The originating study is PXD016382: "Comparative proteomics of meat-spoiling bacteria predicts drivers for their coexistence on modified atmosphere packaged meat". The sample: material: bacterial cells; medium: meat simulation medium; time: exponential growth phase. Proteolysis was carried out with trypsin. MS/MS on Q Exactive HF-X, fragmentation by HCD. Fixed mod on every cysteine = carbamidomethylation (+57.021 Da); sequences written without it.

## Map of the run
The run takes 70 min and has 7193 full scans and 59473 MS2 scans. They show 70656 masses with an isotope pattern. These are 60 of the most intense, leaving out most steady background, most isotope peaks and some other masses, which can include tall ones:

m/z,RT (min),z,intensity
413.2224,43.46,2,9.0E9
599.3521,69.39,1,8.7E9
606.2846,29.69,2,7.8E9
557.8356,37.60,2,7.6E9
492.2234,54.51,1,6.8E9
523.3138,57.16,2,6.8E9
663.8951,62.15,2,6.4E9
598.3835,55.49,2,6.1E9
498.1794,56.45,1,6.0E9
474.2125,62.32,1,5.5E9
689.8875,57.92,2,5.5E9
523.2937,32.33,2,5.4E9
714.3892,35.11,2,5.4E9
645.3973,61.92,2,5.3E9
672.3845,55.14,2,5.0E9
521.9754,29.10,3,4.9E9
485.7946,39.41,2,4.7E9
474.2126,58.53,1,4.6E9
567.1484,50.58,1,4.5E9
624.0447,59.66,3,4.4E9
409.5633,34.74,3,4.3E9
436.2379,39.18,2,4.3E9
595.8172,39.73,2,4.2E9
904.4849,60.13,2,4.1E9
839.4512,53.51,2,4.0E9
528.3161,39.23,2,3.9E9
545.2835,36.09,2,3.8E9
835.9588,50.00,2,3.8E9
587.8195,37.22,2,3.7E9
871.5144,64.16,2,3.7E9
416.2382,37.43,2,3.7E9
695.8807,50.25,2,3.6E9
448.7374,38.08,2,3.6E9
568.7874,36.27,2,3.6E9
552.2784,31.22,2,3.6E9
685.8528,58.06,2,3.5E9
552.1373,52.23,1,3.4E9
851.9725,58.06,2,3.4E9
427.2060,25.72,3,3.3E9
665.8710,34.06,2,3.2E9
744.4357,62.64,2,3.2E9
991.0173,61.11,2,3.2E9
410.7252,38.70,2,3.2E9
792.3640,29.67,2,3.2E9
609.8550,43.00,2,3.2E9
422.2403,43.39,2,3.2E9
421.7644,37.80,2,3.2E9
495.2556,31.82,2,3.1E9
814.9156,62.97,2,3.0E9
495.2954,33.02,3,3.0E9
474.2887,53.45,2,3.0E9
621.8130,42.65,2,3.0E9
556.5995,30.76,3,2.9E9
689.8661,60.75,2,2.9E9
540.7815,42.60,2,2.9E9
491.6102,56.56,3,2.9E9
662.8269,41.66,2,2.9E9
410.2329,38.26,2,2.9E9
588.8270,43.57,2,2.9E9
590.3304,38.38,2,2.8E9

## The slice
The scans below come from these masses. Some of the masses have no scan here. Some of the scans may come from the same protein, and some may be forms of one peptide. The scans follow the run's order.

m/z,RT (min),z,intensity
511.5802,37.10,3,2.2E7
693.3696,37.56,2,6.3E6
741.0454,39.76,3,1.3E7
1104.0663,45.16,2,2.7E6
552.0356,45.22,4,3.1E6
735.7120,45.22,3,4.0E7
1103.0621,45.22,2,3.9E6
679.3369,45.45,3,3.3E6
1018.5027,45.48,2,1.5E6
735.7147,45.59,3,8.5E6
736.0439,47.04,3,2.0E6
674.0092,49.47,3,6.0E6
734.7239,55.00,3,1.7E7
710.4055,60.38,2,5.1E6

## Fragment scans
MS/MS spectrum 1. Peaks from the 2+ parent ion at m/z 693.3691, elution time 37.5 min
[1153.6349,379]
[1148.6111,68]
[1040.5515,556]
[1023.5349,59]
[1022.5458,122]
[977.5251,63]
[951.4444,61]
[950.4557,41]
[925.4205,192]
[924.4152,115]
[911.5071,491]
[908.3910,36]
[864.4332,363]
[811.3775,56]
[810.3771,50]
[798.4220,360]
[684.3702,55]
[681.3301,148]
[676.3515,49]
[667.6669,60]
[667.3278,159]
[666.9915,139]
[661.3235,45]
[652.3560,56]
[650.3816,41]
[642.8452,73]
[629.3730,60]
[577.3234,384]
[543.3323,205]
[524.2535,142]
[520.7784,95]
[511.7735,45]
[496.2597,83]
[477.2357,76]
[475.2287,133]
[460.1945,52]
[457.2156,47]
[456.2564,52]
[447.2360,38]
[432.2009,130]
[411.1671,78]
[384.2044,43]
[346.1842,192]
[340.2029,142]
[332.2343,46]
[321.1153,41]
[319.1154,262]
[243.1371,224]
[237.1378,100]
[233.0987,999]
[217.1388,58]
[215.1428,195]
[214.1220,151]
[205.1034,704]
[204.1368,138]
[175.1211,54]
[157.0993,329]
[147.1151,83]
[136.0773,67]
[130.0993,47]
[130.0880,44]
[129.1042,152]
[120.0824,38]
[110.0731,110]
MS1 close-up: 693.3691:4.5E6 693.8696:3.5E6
First choice: TMIELD[Dehydrated]GTPNKGK (65%); else TMIELDGT[Dehydrated]PNKGK (25%)
These differ only in where the modification sits.
Source protein: Enolase (eno, A0A2R7ZY60)
Labelled peaks under the best match:
mz,ion
129.1042,y1-H2O
130.0880,y1-NH3
147.1151,y1
204.1368,y2
205.1034,a2
215.1428,int. IE-CO
233.0987,b2
243.1371,int. IE
332.2343,y3
340.2029,int. PNK
346.1842,b3
447.2360,a4
456.2564,y9²⁺
457.2156,b4-H2O
475.2287,b4
511.7735,y10-H2O²⁺
520.7784,y10²⁺
543.3323,y5
577.3234,y11²⁺
642.8452,y12²⁺
667.3278,b6-H2O
684.3702,y7-NH3
798.4220,y8
911.5071,y9
1022.5458,y10-H2O
1040.5515,y10
1153.6349,y11

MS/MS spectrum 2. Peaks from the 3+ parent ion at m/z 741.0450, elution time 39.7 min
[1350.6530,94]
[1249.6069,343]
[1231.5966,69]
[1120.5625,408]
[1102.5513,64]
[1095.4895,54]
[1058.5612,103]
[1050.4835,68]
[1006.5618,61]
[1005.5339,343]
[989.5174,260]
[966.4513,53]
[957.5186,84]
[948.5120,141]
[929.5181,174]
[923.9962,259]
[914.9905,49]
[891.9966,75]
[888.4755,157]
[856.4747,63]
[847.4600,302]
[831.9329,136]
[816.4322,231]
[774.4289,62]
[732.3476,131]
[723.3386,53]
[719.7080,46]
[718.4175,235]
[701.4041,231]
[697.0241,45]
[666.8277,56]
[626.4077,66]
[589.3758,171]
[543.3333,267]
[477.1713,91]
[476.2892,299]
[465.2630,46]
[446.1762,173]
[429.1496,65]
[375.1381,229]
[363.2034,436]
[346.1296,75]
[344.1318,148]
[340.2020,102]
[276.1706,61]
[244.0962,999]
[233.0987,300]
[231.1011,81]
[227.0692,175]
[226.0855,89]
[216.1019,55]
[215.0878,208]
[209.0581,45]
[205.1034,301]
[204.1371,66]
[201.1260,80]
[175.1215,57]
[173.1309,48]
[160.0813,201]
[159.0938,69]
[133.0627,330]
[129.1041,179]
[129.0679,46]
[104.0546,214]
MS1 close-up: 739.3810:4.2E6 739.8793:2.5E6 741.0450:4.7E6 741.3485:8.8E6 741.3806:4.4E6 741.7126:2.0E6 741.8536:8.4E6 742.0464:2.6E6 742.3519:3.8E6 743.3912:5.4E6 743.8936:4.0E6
First choice: DQMAIDKTM[Oxidation]IELDGTPNKGK (99%)
Source protein: Enolase (eno, A0A2R7ZY60)
Labelled peaks:
mz,ion
104.0546,imm. M
129.1041,y1-H2O
204.1371,y2
216.1019,a2
226.0855,b2-H2O
227.0692,b2-NH3
244.0962,b2
340.2020,int. PNK
375.1381,b3
429.1496,b4-NH3
446.1762,b4
465.2630,y9²⁺
543.3333,y5
701.4041,y7
719.7080,parent-CH4SO³⁺
816.4322,y8
831.9329,y15²⁺
856.4747,y16-CH4SO²⁺
888.4755,y16²⁺
891.9966,y17-CH4SO²⁺
914.9905,y17-H2O²⁺
923.9962,y17²⁺
929.5181,y9
957.5186,y18-CH4SO²⁺
989.5174,y18²⁺
1050.4835,b9
1058.5612,y10
Further peaks fit a co-eluting peptide: MTEDGTEEIISTR [z=2] - y1 175.1215, b2 233.0987, y2 276.1706, y3 363.2034, y4 476.2892, b4 477.1713, y5 589.3758, y6 718.4175, y7 847.4600, y8 948.5120, y9 1005.5339, y10 1120.5625, y11 1249.6069, y12 1350.6530

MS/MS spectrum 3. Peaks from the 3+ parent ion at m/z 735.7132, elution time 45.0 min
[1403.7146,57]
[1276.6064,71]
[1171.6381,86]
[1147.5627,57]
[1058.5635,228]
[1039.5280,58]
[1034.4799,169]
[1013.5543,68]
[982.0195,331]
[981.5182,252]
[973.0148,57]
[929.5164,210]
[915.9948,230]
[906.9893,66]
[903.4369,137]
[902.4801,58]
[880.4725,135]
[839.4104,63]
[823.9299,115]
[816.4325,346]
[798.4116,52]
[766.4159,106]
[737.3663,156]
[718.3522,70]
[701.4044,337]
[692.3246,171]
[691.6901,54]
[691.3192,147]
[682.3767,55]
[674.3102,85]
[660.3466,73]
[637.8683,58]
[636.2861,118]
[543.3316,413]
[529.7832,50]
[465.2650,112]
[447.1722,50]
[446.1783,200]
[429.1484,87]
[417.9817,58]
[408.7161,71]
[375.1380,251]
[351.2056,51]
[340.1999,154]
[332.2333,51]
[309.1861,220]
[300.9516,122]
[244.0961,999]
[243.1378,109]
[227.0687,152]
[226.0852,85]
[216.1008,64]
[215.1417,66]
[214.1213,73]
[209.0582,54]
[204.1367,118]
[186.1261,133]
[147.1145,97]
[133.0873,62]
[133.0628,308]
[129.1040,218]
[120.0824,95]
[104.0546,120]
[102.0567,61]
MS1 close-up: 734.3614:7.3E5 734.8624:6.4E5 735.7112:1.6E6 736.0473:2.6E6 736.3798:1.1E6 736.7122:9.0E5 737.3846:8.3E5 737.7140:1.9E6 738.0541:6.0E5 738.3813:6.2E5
Compared with scan 2, the neutral mass is about 16.00 Da lighter. Recurring here: scan 2's b4, y2, y5, y7, y8, y9, y9²⁺ and y10. Shifted by that mass, divided by the ion's charge: scan 2's b9 to 1034.4799, y15²⁺ to 823.9299, y16²⁺ to 880.4725, y17²⁺ to 915.9948, y18²⁺ to 981.5182.
First choice: DQMAIDKTMIELDGTPNKGK (99%)
Source protein: Enolase (eno, A0A2R7ZY60)
Labelled peaks:
mz,ion
102.0567,imm. E
104.0546,imm. M
129.1040,y1-H2O
147.1145,y1
186.1261,y2-H2O
204.1367,y2
215.1417,int. IE-CO
216.1008,a2
226.0852,b2-H2O
227.0687,b2-NH3
243.1378,int. IE
244.0961,b2
332.2333,y3
340.1999,int. PNK
351.2056,y7²⁺
375.1380,b3
408.7161,y8²⁺
429.1484,b4-NH3
446.1783,b4
465.2650,y9²⁺
529.7832,y10²⁺
543.3316,y5
701.4044,y7
766.4159,y14²⁺
798.4116,y8-H2O
816.4325,y8
823.9299,y15²⁺
880.4725,y16²⁺
903.4369,b8
906.9893,y17-H2O²⁺
915.9948,y17²⁺
929.5164,y9
973.0148,y18-NH3²⁺
981.5182,y18²⁺
982.0195,y18²⁺+i
1034.4799,b9
1058.5635,y10
1147.5627,b10
1171.6381,y11
1276.6064,b11

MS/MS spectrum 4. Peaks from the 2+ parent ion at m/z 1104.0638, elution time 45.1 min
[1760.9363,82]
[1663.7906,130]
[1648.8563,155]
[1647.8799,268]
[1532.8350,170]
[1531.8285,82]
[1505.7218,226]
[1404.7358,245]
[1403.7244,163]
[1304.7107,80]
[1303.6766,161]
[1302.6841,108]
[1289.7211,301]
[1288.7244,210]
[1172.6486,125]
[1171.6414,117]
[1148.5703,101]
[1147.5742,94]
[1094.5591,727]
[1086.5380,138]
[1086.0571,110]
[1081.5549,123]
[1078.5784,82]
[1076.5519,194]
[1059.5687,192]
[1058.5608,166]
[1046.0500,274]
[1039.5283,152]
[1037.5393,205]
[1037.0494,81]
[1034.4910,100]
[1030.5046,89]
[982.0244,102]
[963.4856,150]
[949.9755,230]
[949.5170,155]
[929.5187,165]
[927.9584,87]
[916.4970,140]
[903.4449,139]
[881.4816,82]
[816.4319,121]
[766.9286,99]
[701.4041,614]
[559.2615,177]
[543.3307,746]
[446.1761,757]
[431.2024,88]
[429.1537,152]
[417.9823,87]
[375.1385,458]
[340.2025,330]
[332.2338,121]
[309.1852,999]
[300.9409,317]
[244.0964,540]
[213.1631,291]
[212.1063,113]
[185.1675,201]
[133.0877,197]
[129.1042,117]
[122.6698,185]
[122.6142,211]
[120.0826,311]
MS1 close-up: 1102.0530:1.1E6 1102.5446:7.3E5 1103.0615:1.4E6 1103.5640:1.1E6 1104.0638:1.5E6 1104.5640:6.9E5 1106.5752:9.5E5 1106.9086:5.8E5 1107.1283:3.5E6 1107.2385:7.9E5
First choice: DQMAIDKTMIELDGTPNKGK via the M+2 peak (99%)
Source protein: Enolase (eno, A0A2R7ZY60)
Labelled peaks:
mz,ion
129.1042,y1-H2O
244.0964,b2
332.2338,y3
340.2025,int. PNK
375.1385,b3
429.1537,b4-NH3
431.2024,int. MAID
446.1761,b4
543.3307,y5
559.2615,b5
701.4041,y7
816.4319,y8
903.4449,b8
929.5187,y9
1058.5608,y10
1059.5687,y10+i
1094.5591,parent-NH3²⁺
1147.5742,b10
1148.5703,b10+i
1171.6414,y11
1172.6486,y11+i
1302.6841,y12
1303.6766,y12+i
1403.7244,y13
1404.7358,y13+i
1531.8285,y14
1532.8350,y14+i

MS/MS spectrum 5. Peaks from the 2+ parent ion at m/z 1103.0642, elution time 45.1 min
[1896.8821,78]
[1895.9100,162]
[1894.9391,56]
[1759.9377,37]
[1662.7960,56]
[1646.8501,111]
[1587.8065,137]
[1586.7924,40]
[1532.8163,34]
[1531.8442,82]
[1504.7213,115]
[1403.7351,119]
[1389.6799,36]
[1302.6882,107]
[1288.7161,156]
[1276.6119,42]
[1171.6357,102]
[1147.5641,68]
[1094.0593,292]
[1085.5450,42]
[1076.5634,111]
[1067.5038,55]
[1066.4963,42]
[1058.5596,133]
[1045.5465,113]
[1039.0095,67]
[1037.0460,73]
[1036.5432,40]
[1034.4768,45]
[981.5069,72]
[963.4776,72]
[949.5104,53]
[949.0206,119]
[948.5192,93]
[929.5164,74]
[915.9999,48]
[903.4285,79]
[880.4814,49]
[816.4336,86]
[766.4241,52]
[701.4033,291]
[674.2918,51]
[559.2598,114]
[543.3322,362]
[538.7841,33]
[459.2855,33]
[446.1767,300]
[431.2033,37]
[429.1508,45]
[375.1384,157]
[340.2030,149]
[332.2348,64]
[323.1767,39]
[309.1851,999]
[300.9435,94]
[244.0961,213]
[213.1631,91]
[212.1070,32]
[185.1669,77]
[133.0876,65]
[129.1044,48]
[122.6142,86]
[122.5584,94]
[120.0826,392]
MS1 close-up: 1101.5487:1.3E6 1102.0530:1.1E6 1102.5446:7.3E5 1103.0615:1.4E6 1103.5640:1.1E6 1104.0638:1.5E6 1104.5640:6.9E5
The same neutral mass as scan 3, in a different charge state and at about the same time. The peaks in common include scan 3's y8, y9, y10, y11, y14²⁺, y16²⁺, y17²⁺ and y18²⁺.
First choice: DQMAIDKTMIELDGTPNKGK (99%)
Source protein: Enolase (eno, A0A2R7ZY60)
Labelled peaks:
mz,ion
129.1044,y1-H2O
212.1070,int. PN
244.0961,b2
332.2348,y3
340.2030,int. PNK
375.1384,b3
429.1508,b4-NH3
431.2033,int. MAID
446.1767,b4
543.3322,y5
559.2598,b5
674.2918,b6
701.4033,y7
766.4241,y14²⁺
816.4336,y8
880.4814,y16²⁺
903.4285,b8
915.9999,y17²⁺
929.5164,y9
981.5069,y18²⁺
1034.4768,b9
1036.5432,y19-H2O²⁺
1037.0460,y19-NH3²⁺
1045.5465,y19²⁺
1058.5596,y10
1094.0593,parent-H2O²⁺
1147.5641,b10
1171.6357,y11
1276.6119,b11
1302.6882,y12
1389.6799,b12
1403.7351,y13
1504.7213,b13
1531.8442,y14
1646.8501,y15
1662.7960,b15
1759.9377,y16

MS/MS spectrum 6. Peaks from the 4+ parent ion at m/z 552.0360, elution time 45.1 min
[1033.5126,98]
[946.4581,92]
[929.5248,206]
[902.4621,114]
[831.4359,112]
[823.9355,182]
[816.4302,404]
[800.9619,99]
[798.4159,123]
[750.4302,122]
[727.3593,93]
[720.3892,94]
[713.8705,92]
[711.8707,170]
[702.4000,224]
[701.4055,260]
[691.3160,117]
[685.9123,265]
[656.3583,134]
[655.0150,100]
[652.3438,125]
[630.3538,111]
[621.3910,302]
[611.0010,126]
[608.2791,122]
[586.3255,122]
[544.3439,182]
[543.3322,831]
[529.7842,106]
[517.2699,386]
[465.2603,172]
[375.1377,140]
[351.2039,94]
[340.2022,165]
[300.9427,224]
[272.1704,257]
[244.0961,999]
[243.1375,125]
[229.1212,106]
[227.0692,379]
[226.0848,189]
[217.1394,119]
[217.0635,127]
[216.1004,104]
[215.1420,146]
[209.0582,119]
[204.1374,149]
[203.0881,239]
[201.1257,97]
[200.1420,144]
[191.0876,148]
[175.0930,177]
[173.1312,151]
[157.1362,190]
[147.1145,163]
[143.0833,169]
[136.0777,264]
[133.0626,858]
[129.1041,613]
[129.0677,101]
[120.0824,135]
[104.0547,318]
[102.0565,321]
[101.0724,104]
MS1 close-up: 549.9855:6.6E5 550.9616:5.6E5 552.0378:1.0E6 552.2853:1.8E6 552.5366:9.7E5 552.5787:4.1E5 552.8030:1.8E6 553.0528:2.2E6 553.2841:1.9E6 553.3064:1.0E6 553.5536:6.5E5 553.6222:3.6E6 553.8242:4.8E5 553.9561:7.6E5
The same neutral mass as scan 5, at another charge and at about the same time. Recurring here: scan 5's b2, b3, y5, y7, y8 and y9.
First choice: DQMAIDKTMIELDGTPNKGK (99%)
Source protein: Enolase (eno, A0A2R7ZY60)
Labelled peaks:
mz,ion
101.0724,imm. Q
102.0565,imm. E
104.0547,imm. M
129.1041,y1-H2O
147.1145,y1
204.1374,y2
216.1004,a2
226.0848,b2-H2O
227.0692,b2-NH3
244.0961,b2
272.1704,y5²⁺
340.2022,int. PNK
351.2039,y7²⁺
375.1377,b3
465.2603,y9²⁺
529.7842,y10²⁺
543.3322,y5
586.3255,y11²⁺
611.0010,y17³⁺
701.4055,y7
798.4159,y8-H2O
816.4302,y8
823.9355,y15²⁺
929.5248,y9

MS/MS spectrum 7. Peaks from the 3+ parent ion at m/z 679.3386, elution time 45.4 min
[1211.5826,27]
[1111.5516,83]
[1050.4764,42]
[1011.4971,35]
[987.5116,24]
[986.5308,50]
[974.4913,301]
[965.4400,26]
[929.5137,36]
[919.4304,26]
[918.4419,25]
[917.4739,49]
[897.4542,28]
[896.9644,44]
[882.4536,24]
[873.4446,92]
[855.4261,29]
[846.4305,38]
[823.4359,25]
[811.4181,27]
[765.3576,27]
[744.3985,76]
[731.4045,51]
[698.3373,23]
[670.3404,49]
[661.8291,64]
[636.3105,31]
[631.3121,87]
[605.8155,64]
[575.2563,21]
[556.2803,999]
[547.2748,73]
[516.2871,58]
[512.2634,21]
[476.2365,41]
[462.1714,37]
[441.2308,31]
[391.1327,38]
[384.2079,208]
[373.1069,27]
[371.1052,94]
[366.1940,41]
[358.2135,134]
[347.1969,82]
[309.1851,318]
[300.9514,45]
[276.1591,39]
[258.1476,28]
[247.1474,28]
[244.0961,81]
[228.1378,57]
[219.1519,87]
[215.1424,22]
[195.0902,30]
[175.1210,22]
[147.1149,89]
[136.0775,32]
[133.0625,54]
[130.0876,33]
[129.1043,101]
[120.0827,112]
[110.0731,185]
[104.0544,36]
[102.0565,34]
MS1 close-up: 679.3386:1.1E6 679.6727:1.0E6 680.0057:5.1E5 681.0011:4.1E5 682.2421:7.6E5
Against scan 2, this peptide measures about 185.12 Da lighter. Recurring here: that scan's b2 and b9. Shifted by that mass: scan 2's y5 to 358.2135 (y3 here), y7 to 516.2871 (y5 here), y8 to 631.3121 (y6 here), y9 to 744.3985 (y7 here), y10 to 873.4446 (y8 here).
First choice: DQM[Oxidation]AIDKTMIELDGTPNK (99%)
Source protein: Enolase (eno, A0A2R7ZY60)
Labelled peaks:
mz,ion
102.0565,imm. E
104.0544,imm. M
129.1043,y1-H2O
130.0876,y1-NH3
147.1149,y1
244.0961,b2
358.2135,y3
391.1327,b3
462.1714,b4
516.2871,y5
575.2563,b5
631.3121,y6
744.3985,y7
823.4359,y15²⁺
855.4261,y8-H2O
873.4446,y8
896.9644,y16²⁺
919.4304,b8
986.5308,y9
1050.4764,b9

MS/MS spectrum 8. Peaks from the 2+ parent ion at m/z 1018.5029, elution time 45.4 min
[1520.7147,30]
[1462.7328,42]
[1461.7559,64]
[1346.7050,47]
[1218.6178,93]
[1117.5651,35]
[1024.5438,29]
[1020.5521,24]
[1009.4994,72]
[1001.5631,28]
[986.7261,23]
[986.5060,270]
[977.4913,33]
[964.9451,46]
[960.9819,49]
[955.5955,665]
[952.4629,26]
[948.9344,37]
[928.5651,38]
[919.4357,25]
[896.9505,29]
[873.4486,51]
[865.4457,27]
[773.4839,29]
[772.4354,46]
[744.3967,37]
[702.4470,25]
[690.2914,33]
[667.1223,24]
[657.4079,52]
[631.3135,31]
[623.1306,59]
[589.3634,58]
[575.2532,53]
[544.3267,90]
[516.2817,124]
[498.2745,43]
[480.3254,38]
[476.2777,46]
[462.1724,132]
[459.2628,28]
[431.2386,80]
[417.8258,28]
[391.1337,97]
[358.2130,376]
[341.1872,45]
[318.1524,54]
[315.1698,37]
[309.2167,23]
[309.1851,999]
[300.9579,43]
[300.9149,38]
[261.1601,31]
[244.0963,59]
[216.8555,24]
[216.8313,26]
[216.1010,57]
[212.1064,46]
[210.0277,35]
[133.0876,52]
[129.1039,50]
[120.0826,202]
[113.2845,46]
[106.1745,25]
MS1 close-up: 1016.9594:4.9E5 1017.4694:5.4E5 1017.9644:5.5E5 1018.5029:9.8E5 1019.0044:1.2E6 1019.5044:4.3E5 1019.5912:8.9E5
Same neutral mass as scan 7, at another charge and at about the same time. The peaks in common include that scan's b5, b8, y3, y5, y6, y7, y8 and y16²⁺.
First choice: DQM[Oxidation]AIDKTMIELDGTPNK (99%)
Source protein: Enolase (eno, A0A2R7ZY60)
Labelled peaks:
mz,ion
129.1039,y1-H2O
216.1010,a2
244.0963,b2
261.1601,y2
341.1872,y3-NH3
358.2130,y3
391.1337,b3
459.2628,y4
462.1724,b4
498.2745,y5-H2O
516.2817,y5
575.2532,b5
631.3135,y6
690.2914,b6
744.3967,y7
873.4486,y8
896.9505,y16²⁺
919.4357,b8
952.4629,y17-NH3²⁺
960.9819,y17²⁺
986.5060,y9
1009.4994,parent-H2O²⁺
1117.5651,y10
1218.6178,y11
1346.7050,y12
1461.7559,y13
1520.7147,b13

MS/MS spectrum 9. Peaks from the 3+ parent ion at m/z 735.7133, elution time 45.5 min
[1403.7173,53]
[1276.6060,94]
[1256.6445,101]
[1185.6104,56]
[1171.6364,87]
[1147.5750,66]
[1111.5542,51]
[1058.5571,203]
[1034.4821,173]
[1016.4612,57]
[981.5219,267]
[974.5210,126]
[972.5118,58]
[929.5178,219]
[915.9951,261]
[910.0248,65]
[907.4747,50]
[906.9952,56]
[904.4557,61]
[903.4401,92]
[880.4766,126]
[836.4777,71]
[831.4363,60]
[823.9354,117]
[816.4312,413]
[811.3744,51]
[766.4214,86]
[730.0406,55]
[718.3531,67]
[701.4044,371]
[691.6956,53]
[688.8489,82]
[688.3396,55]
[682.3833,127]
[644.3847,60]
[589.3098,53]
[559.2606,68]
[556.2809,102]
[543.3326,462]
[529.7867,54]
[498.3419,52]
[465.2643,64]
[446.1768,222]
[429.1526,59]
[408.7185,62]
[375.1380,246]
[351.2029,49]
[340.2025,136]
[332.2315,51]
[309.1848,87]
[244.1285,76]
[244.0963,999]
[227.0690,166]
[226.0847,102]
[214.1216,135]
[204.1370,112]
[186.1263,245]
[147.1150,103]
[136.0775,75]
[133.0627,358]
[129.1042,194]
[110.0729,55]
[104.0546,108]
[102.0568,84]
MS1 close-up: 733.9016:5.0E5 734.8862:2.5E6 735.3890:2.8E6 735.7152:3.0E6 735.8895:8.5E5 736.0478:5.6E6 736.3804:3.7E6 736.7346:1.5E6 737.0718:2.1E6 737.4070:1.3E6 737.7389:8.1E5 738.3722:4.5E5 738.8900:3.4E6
Same precursor as scan 3 and at about the same time. Recurring here: that scan's y10, y10²⁺, y11, y14²⁺, y15²⁺, y16²⁺, y17²⁺ and y18²⁺.
First choice: DQMAIDKTMIELDGTPNKGK (99%)
Source protein: Enolase (eno, A0A2R7ZY60)
Labelled peaks:
mz,ion
102.0568,imm. E
104.0546,imm. M
129.1042,y1-H2O
147.1150,y1
186.1263,y2-H2O
204.1370,y2
226.0847,b2-H2O
227.0690,b2-NH3
244.0963,b2
332.2315,y3
340.2025,int. PNK
351.2029,y7²⁺
375.1380,b3
408.7185,y8²⁺
429.1526,b4-NH3
446.1768,b4
465.2643,y9²⁺
529.7867,y10²⁺
543.3326,y5
559.2606,b5
644.3847,y6
701.4044,y7
730.0406,parent-NH3³⁺
766.4214,y14²⁺
816.4312,y8
823.9354,y15²⁺
880.4766,y16²⁺
903.4401,b8
906.9952,y17-H2O²⁺
907.4747,y17-NH3²⁺
915.9951,y17²⁺
929.5178,y9
972.5118,y18-H2O²⁺
981.5219,y18²⁺
1016.4612,b9-H2O
1034.4821,b9
1058.5571,y10
1147.5750,b10
1171.6364,y11
1276.6060,b11
1403.7173,y13

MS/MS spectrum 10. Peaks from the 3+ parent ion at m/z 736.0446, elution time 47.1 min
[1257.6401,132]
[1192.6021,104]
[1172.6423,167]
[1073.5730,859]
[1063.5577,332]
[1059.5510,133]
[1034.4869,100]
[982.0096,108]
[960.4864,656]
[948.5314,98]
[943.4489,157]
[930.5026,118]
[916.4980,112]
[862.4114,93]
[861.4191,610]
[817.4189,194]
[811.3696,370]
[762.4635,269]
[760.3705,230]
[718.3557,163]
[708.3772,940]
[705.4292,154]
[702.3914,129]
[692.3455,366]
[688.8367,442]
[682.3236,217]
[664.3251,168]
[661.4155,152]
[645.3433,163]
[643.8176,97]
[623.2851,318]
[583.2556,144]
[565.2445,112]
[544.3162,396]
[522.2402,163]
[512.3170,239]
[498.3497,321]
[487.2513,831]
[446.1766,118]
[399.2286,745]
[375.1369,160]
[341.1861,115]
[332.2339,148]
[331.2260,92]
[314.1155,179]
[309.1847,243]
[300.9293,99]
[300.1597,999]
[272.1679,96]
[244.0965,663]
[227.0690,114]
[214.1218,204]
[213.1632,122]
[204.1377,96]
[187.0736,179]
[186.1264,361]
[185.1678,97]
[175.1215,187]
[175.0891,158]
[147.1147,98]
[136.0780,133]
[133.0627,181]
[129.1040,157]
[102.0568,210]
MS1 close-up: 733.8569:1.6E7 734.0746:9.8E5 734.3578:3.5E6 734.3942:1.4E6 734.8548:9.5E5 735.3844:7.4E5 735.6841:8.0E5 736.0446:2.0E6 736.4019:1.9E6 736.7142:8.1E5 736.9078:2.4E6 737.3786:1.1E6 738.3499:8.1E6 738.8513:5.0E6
Compared with scan 9, this peptide measures about 0.99 Da heavier. Shared peaks include scan 9's b2, b3, b4, b9, y1, y2 and y3. Moved by the same mass: scan 9's y5 to 544.3162, y7 to 702.3914, y8 to 817.4189, y9 to 930.5026, y10 to 1059.5510.
First choice: DQMAIDKTMIELDGTPN[Deamidated]KGK (90%)
Source protein: Enolase (eno, A0A2R7ZY60)
Labelled peaks:
mz,ion
102.0568,imm. E
129.1040,y1-H2O
147.1147,y1
186.1264,y2-H2O
204.1377,y2
227.0690,b2-NH3
244.0965,b2
332.2339,y3
375.1369,b3
446.1766,b4
544.3162,y5
702.3914,y7
817.4189,y8
916.4980,y17²⁺
930.5026,y9
982.0096,y18²⁺
1034.4869,b9
1059.5510,y10
1172.6423,y11

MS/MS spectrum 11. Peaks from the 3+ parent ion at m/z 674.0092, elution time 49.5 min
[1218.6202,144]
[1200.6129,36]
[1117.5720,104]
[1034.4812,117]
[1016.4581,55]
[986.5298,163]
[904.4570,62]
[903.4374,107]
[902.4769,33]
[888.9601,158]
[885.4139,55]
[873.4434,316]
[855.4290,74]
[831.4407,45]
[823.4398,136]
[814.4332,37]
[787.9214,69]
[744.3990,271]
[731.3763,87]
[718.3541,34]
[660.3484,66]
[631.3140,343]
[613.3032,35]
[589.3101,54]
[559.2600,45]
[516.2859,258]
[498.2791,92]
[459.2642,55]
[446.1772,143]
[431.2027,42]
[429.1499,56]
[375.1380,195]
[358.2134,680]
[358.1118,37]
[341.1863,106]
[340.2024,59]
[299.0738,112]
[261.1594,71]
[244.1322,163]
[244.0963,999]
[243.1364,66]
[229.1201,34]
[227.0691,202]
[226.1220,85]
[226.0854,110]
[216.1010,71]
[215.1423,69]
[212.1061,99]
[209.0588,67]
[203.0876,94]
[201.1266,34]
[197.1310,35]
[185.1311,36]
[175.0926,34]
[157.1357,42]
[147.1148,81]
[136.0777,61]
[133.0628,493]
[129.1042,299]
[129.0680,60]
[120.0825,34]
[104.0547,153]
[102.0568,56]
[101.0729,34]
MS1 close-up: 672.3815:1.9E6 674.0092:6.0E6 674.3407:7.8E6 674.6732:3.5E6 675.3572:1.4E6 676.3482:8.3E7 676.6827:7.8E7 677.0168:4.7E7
Against scan 8, the neutral mass is about 15.99 Da lighter. The peaks in common include that scan's y3, y4, y5, y6, y7, y8, y10 and y11. Moved by the same mass, divided by the ion's charge: scan 8's b3 to 375.1380, b4 to 446.1772, b5 to 559.2600, b8 to 903.4374, y16²⁺ to 888.9601.
First choice: DQMAIDKTMIELDGTPNK (90%)
Source protein: Enolase (eno, A0A2R7ZY60)
Labelled peaks:
mz,ion
101.0729,imm. Q
102.0568,imm. E
104.0547,imm. M
129.1042,y1-H2O
147.1148,y1
157.1357,int. AI-CO
175.0926,int. MA-CO
185.1311,int. AI
201.1266,int. ID-CO
203.0876,int. MA
212.1061,int. PN
215.1423,int. IE-CO
216.1010,a2
226.0854,b2-H2O
227.0691,b2-NH3
229.1201,int. ID
243.1364,int. IE
244.0963,b2
244.1322,y2-NH3
261.1594,y2
340.2024,y3-H2O
341.1863,y3-NH3
358.1118,b3-NH3
358.2134,y3
375.1380,b3
429.1499,b4-NH3
431.2027,int. MAID
446.1772,b4
459.2642,y4
498.2791,y5-H2O
516.2859,y5
559.2600,b5
613.3032,y6-H2O
631.3140,y6
731.3763,y13²⁺
744.3990,y7
787.9214,y14²⁺
814.4332,y15-H2O²⁺
823.4398,y15²⁺
855.4290,y8-H2O
873.4434,y8
888.9601,y16²⁺
903.4374,b8
986.5298,y9
1034.4812,b9
1117.5720,y10
1200.6129,y11-H2O
1218.6202,y11

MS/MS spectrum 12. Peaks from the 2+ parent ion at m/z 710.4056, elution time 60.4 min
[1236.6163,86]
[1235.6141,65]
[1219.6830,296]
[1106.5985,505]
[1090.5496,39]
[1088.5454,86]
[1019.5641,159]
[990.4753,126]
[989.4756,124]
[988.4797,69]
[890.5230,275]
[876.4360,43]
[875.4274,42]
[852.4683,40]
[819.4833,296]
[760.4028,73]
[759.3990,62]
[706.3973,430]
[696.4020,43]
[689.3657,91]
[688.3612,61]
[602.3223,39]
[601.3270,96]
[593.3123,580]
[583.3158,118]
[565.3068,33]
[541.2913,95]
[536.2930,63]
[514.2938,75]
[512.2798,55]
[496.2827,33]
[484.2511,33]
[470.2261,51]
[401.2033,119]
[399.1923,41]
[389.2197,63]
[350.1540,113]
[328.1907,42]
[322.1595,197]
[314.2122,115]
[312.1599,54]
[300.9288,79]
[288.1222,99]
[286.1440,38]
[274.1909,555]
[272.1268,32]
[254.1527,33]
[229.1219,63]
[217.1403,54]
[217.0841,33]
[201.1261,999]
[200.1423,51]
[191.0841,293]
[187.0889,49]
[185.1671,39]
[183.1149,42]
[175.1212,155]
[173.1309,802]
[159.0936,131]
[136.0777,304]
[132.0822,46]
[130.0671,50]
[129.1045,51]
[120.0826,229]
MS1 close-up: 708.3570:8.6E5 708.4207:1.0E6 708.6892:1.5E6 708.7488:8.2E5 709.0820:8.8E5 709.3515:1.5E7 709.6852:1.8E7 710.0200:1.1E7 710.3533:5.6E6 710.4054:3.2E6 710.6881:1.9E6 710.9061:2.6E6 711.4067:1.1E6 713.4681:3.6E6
First choice: TVISEAILGFDVR (99%)
Source protein: Enolase (eno, A0A2R7ZY60)
Labelled peaks:
mz,ion
120.0826,imm. F
173.1309,a2
175.1212,y1
183.1149,b2-H2O
201.1261,b2
217.0841,int. SE
274.1909,y2
288.1222,int. SEA
314.2122,b3
389.2197,y3
512.2798,b5-H2O
536.2930,y4
583.3158,b6-H2O
593.3123,y5
601.3270,b6
689.3657,y6-NH3
696.4020,b7-H2O
706.3973,y6
819.4833,y7
890.5230,y8
1019.5641,y9
1106.5985,y10
1219.6830,y11

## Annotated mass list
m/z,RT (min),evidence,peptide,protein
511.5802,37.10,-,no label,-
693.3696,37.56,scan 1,TMIELD[Dehydrated]GTPNKGK (site uncertain),eno
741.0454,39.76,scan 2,DQMAIDKTM[Oxidation]IELDGTPNKGK,eno
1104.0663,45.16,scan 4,DQMAIDKTMIELDGTPNKGK via the M+2 peak,eno
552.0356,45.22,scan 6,DQMAIDKTMIELDGTPNKGK,eno
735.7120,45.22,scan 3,DQMAIDKTMIELDGTPNKGK,eno
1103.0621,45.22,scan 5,DQMAIDKTMIELDGTPNKGK,eno
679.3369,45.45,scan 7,DQM[Oxidation]AIDKTMIELDGTPNK,eno
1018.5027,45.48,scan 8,DQM[Oxidation]AIDKTMIELDGTPNK,eno
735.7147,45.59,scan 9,DQMAIDKTMIELDGTPNKGK,eno
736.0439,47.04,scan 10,DQMAIDKTMIELDGTPN[Deamidated]KGK,eno
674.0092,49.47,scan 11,DQMAIDKTMIELDGTPNK,eno
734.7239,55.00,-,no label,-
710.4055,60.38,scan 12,TVISEAILGFDVR,eno

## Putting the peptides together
- Scans 1, 2, 3, 4, 5, 6, 7, 8, 9, 10, 11 and 12: 4 peptides of Enolase (eno, A0A2R7ZY60). These scans cover residues 73-105 of its 431 residues.